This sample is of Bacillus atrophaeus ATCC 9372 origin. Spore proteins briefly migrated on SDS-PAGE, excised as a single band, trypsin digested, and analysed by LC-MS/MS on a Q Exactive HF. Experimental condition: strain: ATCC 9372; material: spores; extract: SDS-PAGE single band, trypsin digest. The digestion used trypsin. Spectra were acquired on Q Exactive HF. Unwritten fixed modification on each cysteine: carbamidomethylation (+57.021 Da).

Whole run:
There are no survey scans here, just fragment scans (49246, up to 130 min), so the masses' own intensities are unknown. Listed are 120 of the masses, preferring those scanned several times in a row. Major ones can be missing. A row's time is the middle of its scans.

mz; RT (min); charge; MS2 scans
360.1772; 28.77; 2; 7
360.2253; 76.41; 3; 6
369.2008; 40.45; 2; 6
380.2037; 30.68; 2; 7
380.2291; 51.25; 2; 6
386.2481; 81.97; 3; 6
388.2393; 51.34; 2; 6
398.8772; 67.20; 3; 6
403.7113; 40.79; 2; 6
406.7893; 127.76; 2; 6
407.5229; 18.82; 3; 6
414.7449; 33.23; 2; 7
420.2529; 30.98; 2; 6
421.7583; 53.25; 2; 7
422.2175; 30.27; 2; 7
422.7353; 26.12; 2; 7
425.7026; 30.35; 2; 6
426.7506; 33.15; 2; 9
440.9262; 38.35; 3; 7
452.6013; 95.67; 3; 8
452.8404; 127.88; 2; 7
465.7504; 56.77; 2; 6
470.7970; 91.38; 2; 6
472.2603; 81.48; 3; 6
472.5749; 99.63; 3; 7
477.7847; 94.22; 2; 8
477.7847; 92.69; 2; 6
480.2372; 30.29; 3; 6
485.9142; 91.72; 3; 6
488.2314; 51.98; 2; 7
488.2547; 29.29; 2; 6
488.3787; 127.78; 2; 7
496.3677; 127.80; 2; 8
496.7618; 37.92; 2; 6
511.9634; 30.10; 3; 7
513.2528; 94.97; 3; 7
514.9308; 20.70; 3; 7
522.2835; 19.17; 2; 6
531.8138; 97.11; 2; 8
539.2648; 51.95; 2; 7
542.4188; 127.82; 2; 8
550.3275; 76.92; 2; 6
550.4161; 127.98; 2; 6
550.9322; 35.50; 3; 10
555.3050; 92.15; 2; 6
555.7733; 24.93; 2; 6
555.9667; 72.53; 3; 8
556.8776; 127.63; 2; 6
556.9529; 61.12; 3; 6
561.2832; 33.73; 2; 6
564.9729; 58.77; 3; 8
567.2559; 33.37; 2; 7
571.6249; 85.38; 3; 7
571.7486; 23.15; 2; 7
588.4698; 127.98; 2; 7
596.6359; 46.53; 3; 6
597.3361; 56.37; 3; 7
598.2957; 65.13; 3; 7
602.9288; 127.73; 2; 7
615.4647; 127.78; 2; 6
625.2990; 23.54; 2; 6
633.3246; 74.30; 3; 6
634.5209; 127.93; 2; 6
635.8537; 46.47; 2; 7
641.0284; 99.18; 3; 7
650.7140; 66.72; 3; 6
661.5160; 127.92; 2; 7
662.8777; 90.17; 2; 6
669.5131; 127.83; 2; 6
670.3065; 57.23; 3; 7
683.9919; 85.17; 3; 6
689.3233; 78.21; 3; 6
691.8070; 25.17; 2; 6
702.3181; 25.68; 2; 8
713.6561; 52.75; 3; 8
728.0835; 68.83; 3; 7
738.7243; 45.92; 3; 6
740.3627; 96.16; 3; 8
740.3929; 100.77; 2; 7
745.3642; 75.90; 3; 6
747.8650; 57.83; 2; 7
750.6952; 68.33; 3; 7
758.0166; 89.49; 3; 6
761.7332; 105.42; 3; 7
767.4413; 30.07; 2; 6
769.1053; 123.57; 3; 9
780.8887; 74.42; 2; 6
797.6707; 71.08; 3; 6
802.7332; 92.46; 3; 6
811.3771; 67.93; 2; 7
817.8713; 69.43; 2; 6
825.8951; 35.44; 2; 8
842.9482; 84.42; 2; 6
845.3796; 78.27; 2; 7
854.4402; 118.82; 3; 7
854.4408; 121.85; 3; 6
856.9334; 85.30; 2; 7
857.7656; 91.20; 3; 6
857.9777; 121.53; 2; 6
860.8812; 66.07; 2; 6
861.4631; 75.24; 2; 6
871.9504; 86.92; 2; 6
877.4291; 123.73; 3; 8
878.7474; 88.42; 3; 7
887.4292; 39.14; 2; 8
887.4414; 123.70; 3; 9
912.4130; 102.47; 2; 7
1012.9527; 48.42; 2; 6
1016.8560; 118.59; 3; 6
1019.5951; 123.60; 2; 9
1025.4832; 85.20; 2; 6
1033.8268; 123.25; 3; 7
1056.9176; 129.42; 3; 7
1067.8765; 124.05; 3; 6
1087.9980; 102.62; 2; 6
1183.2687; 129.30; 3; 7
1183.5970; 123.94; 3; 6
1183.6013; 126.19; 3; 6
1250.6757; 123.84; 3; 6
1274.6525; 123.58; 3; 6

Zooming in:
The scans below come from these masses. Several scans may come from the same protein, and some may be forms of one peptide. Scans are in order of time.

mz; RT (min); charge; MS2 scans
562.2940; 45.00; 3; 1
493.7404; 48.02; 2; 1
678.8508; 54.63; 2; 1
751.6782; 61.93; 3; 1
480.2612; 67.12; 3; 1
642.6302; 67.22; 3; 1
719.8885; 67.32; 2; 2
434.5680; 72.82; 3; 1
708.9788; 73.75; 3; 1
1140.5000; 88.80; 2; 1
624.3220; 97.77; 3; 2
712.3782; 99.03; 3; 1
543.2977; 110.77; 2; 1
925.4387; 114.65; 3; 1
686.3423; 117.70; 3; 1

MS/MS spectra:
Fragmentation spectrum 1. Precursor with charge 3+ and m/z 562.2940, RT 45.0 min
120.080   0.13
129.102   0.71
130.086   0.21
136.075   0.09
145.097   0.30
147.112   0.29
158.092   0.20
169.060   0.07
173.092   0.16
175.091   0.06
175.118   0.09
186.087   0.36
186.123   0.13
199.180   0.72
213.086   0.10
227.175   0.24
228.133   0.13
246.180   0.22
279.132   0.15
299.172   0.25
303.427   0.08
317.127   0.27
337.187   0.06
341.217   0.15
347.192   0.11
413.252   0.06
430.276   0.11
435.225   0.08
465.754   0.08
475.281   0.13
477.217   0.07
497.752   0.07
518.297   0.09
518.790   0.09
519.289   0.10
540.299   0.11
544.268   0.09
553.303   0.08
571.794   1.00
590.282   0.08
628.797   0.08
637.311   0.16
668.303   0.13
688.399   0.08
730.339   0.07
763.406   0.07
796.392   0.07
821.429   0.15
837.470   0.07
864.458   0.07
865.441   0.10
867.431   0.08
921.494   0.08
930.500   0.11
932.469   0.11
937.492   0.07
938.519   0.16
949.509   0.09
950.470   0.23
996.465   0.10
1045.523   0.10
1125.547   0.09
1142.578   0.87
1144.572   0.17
Peak annotations: y1-18 (129.102), y1-17 (130.086), y1 (147.112), int(NA-28) (158.092), int(NA) (186.087), a2 (199.180), int(PD) (213.086), b2 (227.175), int(LN) (228.133), int(LNA) (299.172), int(NAM) (317.127), b3 (341.217), y3 (347.192), int(NVKA) (413.252), y8^2 (465.754), y4 (475.281), y10^2 (571.794), y11-17^2 (628.797), y11^2 (637.311), int(PDNQNV) (668.303), y6 (688.399), y8 (930.500), y9 (1045.523), y10-17 (1125.547), y10 (1142.578)
Proposed sequence: ILNAMPDNQNVKAEK
Posterior probability: 0.99

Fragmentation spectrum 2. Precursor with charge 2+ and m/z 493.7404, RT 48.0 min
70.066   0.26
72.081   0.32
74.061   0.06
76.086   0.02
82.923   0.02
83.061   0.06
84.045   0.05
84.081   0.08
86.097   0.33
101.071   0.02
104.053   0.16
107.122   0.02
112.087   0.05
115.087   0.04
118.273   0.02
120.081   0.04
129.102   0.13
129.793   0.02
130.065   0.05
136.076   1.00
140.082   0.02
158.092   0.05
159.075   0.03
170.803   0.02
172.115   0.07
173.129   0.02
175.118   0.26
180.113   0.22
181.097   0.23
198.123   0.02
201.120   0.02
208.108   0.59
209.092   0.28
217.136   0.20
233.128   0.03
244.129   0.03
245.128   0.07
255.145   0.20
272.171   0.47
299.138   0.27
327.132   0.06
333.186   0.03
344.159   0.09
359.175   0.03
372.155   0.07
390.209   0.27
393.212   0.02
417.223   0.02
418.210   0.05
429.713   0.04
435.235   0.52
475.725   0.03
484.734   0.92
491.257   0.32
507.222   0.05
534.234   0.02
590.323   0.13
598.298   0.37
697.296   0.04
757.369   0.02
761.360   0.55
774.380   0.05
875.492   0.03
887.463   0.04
Peak annotations: -
Proposed sequence: no reliable match
A peptide near this m/z would explain some peaks: MLNDKTAIVTGASR (3+, m/z 492.93): y1 (175.118), y3 (333.186), b3 (359.175), y4 (390.209), y5 (491.257), y6 (590.323), b7 (774.380), y9 (875.492), b8 (887.463)

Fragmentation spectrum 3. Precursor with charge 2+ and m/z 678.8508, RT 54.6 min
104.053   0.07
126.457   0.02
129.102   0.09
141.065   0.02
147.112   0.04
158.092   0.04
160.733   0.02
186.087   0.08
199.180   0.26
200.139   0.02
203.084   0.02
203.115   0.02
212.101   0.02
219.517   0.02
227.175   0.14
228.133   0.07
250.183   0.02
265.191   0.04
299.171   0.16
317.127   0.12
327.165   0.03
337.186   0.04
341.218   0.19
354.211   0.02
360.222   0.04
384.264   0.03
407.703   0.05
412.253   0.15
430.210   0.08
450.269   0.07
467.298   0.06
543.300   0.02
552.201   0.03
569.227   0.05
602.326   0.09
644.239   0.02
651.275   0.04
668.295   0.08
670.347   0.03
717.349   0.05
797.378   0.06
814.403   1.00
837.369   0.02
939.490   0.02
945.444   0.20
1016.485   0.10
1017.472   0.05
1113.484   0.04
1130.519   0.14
Against scan 1, this peptide measures about 328.17 Da lighter. Shared peaks include that scan's b2, b3 and y1. Moved by the same mass, divided by the ion's charge: that scan's y6 to 360.222 (y3 here), y8 to 602.326 (y5 here), y9 to 717.349 (y6 here), y10 to 814.403 (y7 here), y10^2 to 407.703 (y7^2 here).
Peak annotations: Imm-M (104.053), y1-18 (129.102), y1 (147.112), int(NA-28) (158.092), int(NA) (186.087), a2 (199.180), int(LN-28) (200.139), int(AM) (203.084), b2 (227.175), int(LN) (228.133), int(LNA) (299.171), int(NAM) (317.127), b3 (341.218), y3 (360.222), y7^2 (407.703), b4 (412.253), int(LNAM) (430.210), b5 (543.300), int(PDNQN) (569.227), y5 (602.326), int(PDNQNV) (668.295), y6 (717.349), y7-17 (797.378), y7 (814.403), y8 (945.444), y9 (1016.485), y10-17 (1113.484), y10 (1130.519)
Proposed sequence: ILNAMPDNQNVK
Posterior probability: 0.99

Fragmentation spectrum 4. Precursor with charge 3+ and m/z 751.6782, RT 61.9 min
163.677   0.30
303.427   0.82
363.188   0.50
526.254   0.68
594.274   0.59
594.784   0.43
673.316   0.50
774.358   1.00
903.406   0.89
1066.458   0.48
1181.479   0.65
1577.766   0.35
Peak annotations: y3 (363.188), y4 (526.254), b10^2 (594.274), y5 (673.316), y6 (774.358), y7 (903.406), y8 (1066.458), y9 (1181.479)
Proposed sequence: KNKNELTDEDYETFYSEK
Posterior probability: 0.90

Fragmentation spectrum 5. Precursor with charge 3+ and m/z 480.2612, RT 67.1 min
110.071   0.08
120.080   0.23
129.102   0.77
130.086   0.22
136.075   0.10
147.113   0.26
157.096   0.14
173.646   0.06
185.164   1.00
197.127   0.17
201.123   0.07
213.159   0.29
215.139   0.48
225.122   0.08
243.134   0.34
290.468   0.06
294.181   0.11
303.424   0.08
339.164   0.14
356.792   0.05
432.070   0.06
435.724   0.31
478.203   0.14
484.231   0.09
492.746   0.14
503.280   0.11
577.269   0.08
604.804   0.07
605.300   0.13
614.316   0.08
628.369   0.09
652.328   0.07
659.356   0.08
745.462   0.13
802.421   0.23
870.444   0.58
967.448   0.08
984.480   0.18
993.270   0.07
Peak annotations: Imm-H (110.071), Imm-F (120.080), y1-18 (129.102), y1-17 (130.086), y1 (147.113), a2 (185.164), y3^2 (197.127), b2 (213.159), int(LE-28) (215.139), int(LE-18) (225.122), int(LE) (243.134), y2 (294.181), y7^2 (435.724), int(PNHE) (478.203), y8-17^2 (484.231), y8^2 (492.746), int(PNHEV) (577.269), y10-18^2 (604.804), y10-17^2 (605.300), y5 (659.356), y7 (870.444), y8-17 (967.448), y8 (984.480)
Proposed sequence: VLEINPNHEVFK
Posterior probability: 0.99

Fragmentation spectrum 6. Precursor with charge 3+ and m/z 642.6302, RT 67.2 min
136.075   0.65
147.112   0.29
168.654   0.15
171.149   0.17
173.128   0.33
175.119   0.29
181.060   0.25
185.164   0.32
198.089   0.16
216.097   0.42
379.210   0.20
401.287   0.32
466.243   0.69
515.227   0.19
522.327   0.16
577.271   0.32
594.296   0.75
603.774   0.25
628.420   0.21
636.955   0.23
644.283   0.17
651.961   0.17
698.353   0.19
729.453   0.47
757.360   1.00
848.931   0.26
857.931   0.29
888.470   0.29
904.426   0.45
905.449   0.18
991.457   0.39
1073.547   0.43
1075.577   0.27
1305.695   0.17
Peak annotations: Imm-Y (136.075), y1 (175.119), int(QS) (216.097), y3 (379.210), y4 (466.243), b4 (515.227), y5-17 (577.271), y5 (594.296), prec-17^3 (636.955), y6 (757.360), y7 (904.426), y8 (991.457)
Proposed sequence: NDREKYESFYQSFGR
Posterior probability: 0.99

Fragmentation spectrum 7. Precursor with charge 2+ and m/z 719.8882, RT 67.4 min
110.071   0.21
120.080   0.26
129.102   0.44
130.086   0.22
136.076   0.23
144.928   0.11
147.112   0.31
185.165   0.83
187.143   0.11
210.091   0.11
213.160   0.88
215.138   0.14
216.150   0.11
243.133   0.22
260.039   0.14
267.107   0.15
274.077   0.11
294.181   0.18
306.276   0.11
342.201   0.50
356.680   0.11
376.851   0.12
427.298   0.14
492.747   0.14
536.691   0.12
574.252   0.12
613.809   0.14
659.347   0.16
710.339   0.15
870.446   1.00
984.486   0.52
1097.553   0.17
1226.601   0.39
Same neutral mass as scan 5, in a different charge state and at about the same time. Recurring here: that scan's b2, y1, y2, y5, y7, y8 and y8^2.
Peak annotations: Imm-H (110.071), Imm-F (120.080), y1-18 (129.102), y1-17 (130.086), y1 (147.112), a2 (185.165), b2 (213.160), int(LE-28) (215.138), int(LE) (243.133), int(HE) (267.107), y2 (294.181), b3 (342.201), y8^2 (492.747), y10^2 (613.809), y5 (659.347), y7 (870.446), y8 (984.486), y10 (1226.601)
Proposed sequence: VLEINPNHEVFK
Posterior probability: 0.99

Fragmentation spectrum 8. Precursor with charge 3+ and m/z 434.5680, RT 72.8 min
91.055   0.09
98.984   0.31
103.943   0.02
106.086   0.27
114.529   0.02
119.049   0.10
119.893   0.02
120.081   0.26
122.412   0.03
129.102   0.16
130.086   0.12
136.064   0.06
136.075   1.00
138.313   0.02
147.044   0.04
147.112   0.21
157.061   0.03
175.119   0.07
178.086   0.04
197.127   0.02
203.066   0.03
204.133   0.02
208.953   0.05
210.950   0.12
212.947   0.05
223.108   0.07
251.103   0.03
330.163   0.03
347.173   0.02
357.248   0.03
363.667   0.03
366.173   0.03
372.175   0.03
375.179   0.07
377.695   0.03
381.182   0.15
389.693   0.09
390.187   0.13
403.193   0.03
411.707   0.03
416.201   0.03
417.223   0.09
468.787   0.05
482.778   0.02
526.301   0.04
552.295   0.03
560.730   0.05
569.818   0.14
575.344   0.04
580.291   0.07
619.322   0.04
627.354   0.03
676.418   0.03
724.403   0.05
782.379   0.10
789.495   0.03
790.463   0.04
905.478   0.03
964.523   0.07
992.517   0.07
Peak annotations: Imm-F (120.081), y1-18 (129.102), y1-17 (130.086), Imm-Y (136.075), y1 (147.112), int(SD) (203.066), a2 (223.108), b2 (251.103), y3 (357.248), int(RYP) (417.223), y7^2 (468.787), y8^2 (526.301), y9^2 (569.818), y5 (676.418), b6 (782.379), y6 (789.495)
Proposed sequence: YSDFIRYPIK
Posterior probability: 0.99

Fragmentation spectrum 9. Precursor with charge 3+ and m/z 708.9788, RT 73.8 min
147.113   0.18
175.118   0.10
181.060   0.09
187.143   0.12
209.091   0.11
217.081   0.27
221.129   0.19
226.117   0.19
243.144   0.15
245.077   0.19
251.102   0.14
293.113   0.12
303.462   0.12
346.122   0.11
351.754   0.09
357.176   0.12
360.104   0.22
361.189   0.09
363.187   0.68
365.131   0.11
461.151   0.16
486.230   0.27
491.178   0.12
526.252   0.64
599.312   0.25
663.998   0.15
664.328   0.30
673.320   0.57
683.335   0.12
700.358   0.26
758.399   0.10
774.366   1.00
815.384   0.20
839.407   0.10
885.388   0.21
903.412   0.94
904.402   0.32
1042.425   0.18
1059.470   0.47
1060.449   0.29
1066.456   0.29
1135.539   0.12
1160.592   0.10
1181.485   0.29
Against scan 4, the neutral mass is about 128.10 Da lighter. Shared peaks include that scan's y3, y4, y5, y6, y7, y8 and y9.
Peak annotations: y1 (147.113), int(TD) (217.081), b2-17 (226.117), b2 (243.144), int(DE) (245.077), int(YS) (251.102), int(YE) (293.113), int(TDE) (346.122), int(NEL) (357.176), int(DED) (360.104), y3 (363.187), int(TDED) (461.151), b4 (486.230), y4 (526.252), b5 (599.312), y5 (673.320), b6-17 (683.335), b6 (700.358), y6 (774.366), b7 (815.384), y7-18 (885.388), y7 (903.412), b9-17 (1042.425), b9 (1059.470), y8 (1066.456), y9 (1181.485)
Proposed sequence: NKNELTDEDYETFYSEK
Posterior probability: 0.99

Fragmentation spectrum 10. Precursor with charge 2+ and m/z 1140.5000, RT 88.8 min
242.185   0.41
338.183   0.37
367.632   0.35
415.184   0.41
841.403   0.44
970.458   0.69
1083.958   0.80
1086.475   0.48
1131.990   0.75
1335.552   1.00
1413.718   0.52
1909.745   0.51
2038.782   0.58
Peak annotations: b2 (242.185), y2 (338.183), y7 (970.458), y17^2 (1083.958), prec-17^2 (1131.990), y15 (1909.745), y16 (2038.782)
Proposed sequence: IKENTEDDSYDEFLENYR
Posterior probability: 0.90

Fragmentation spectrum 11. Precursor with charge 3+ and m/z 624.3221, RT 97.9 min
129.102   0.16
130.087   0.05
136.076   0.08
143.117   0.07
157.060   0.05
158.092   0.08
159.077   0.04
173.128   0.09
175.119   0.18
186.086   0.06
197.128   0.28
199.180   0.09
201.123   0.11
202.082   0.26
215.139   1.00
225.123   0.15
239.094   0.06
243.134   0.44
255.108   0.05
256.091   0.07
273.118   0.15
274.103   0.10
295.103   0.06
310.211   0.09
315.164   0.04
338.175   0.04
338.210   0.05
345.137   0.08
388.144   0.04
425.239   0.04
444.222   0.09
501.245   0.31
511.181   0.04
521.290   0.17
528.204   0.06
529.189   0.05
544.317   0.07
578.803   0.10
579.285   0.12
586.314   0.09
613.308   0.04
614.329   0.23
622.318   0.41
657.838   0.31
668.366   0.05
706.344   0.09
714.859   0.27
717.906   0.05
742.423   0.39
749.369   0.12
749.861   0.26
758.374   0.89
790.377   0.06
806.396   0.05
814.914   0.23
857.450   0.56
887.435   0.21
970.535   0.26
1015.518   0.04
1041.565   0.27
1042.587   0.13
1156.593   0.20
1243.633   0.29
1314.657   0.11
Peak annotations: Imm-Y (136.076), y1-17 (158.092), int(AS) (159.077), int(IS-28) (173.128), y1 (175.119), int(NA) (186.086), int(IS) (201.123), int(SN) (202.082), a2 (215.139), b2-18 (225.123), b2 (243.134), int(SNA-18) (255.108), int(ASD-18) (256.091), int(SNA) (273.118), int(ASD) (274.103), int(ISN) (315.164), b3-18 (338.210), int(ASDA) (345.137), int(NASD) (388.144), b4-18 (425.239), y3 (501.245), y8^2 (521.290), y9^2 (578.803), y10-18^2 (613.308), y4 (614.329), y10^2 (622.318), y11^2 (657.838), y12-17^2 (706.344), y12^2 (714.859), y5 (742.423), y13-18^2 (749.369), y13-17^2 (749.861), y13^2 (758.374), y14-17^2 (806.396), y14^2 (814.914), y6 (857.450), y7 (970.535), y8 (1041.565), y9 (1156.593), y10 (1243.633), y11 (1314.657)
Proposed sequence: ELISNASDAIDKIYYR
Posterior probability: 0.99

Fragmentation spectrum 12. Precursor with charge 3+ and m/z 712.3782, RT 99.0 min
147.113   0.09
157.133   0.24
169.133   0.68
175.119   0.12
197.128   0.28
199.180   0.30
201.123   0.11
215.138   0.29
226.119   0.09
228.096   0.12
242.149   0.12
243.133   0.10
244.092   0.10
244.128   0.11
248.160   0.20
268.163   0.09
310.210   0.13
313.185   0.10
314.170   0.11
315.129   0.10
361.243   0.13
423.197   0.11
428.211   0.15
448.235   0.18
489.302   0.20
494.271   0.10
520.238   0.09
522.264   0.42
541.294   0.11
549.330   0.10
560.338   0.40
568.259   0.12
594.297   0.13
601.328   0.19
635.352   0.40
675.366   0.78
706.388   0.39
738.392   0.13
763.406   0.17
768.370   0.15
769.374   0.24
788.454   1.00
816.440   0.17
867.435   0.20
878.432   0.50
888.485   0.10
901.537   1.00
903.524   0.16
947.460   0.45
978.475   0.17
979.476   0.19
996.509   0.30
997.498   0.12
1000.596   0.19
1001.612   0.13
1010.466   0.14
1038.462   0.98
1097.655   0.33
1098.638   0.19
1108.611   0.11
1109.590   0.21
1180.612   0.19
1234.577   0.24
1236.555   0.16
Peak annotations: y1 (147.113), int(PV-28) (169.133), int(PV) (197.128), int(LT) (215.138), int(IAG) (242.149), int(AGD) (244.092), y2 (248.160), int(PVI) (310.210), int(AGAL) (313.185), int(DAGA) (315.129), y3 (361.243), b4 (423.197), y5 (489.302), a5 (494.271), b5 (522.264), y11^2 (549.330), y6 (560.338), b11^2 (568.259), b6 (635.352), y7 (675.366), b7 (706.388), b8 (763.406), y8 (788.454), b9 (878.432), y9 (901.537), y10 (1000.596), a10 (1010.466), b10 (1038.462), y11 (1097.655), b12 (1234.577)
Proposed sequence: AVDHVIAGDCPVILDAGALTK
Posterior probability: 0.99

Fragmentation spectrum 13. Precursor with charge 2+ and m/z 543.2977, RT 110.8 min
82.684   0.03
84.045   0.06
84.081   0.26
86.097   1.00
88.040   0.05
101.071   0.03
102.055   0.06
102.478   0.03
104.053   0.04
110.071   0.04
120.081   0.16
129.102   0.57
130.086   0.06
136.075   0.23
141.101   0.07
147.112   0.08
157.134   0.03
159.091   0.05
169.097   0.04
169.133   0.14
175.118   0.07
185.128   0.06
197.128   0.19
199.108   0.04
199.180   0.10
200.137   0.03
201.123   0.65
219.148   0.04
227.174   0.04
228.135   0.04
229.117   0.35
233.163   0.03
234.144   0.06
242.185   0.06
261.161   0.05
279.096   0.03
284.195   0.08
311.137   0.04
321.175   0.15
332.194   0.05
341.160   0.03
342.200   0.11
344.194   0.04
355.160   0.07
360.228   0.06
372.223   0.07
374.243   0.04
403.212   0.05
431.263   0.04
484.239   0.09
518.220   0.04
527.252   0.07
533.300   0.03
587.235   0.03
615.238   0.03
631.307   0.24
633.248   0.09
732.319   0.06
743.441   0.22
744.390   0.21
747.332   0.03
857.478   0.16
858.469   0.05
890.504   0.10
Peak annotations: Imm-K-17 (84.081), Imm-L/I (86.097), a1 (88.040), Imm-F (120.081), y1-18 (129.102), y1-17 (130.086), Imm-Y (136.075), y1 (147.112), int(LL-28) (199.180), a2 (201.123), int(LL) (227.174), b2 (229.117), int(LF-28) (233.163), y2 (234.144), int(LF) (261.161), int(FY) (311.137), y3 (321.175), b3 (342.200), int(LLF) (374.243), y4 (484.239), y5 (631.307), y6 (744.390), y7 (857.478)
Proposed sequence: DLLLFYSSK
Posterior probability: 0.99

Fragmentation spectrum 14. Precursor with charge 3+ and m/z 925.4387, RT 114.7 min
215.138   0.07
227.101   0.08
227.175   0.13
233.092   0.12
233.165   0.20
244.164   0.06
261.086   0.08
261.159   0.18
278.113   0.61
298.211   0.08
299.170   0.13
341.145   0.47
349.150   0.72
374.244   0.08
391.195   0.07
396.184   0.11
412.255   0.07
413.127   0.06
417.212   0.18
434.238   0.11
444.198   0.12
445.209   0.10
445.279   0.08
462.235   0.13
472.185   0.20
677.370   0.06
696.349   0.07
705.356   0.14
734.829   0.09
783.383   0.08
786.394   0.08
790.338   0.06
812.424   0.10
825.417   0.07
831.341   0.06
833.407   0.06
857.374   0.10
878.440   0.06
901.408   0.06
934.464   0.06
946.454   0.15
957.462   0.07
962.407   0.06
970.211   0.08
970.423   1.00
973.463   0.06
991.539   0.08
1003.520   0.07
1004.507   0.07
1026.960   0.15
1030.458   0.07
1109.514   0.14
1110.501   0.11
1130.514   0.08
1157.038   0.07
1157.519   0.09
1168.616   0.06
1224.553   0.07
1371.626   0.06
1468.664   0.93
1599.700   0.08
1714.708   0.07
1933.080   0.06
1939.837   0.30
Peak annotations: int(PE) (227.101), int(IL) (227.175), int(LF-28) (233.165), b2-17 (261.086), int(LF) (261.159), b2 (278.113), int(AIL) (298.211), int(NAI) (299.170), int(PEN) (341.145), b3 (349.150), int(ILF) (374.244), int(NAIL) (412.255), a4 (434.238), b4-17 (445.209), int(AILF) (445.279), b4 (462.235), int(PENM) (472.185), y5 (696.349), b6-17 (705.356), y11^2 (734.829), y6 (783.383), y13^2 (857.374), y7 (946.454), y15^2 (970.423), y16^2 (1026.960), y8 (1109.514), y18^2 (1157.038), y9 (1224.553), y10 (1371.626), y11 (1468.664), y12 (1599.700), y15 (1939.837)
Proposed sequence: YNAILFIPENMPFDYYSKEYEK
Posterior probability: 0.99

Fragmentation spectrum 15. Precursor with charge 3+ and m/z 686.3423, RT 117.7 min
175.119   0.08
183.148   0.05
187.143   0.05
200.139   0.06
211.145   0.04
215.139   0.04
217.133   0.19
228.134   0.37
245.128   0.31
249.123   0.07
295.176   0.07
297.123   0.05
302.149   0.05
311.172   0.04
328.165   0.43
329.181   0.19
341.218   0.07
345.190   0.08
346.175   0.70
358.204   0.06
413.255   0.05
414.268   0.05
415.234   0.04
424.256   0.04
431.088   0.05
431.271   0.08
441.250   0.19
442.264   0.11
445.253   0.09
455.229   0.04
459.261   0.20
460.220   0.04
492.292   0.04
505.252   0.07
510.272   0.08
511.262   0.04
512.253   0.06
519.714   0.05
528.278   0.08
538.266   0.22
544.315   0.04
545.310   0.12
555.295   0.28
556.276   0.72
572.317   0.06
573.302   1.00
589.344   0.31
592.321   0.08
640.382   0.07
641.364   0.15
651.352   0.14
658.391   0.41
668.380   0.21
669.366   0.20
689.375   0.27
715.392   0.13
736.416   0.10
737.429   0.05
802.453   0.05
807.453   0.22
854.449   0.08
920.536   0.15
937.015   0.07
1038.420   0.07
Peak annotations: -
Proposed sequence: unidentified

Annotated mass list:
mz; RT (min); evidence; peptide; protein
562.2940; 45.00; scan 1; ILNAMPDNQNVKAEK; htpG
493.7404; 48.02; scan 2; unknown; -
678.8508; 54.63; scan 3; ILNAMPDNQNVK; htpG
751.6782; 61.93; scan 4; KNKNELTDEDYETFYSEK; htpG
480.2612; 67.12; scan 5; VLEINPNHEVFK; htpG
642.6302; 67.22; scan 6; NDREKYESFYQSFGR; htpG
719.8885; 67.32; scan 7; VLEINPNHEVFK; htpG
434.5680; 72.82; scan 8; YSDFIRYPIK; htpG
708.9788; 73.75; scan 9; NKNELTDEDYETFYSEK; htpG
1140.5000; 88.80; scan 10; IKENTEDDSYDEFLENYR; htpG
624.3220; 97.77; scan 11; ELISNASDAIDKIYYR; htpG
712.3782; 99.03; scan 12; AVDHVIAGDCPVILDAGALTK; nnrD
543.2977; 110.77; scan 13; DLLLFYSSK; htpG
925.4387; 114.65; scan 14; YNAILFIPENMPFDYYSKEYEK; htpG
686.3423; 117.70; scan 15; unknown; -

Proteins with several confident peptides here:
- Scans 1, 3, 4, 5, 6, 7, 8, 9, 10, 11, 13 and 14: 11 peptides of Chaperone protein HtpG (htpG, A0ABN3ZK14). These scans cover residues 31-46, 173-190, 198-207, 241-258, 279-300, 371-385, 404-412 and 553-579 of its 626 residues.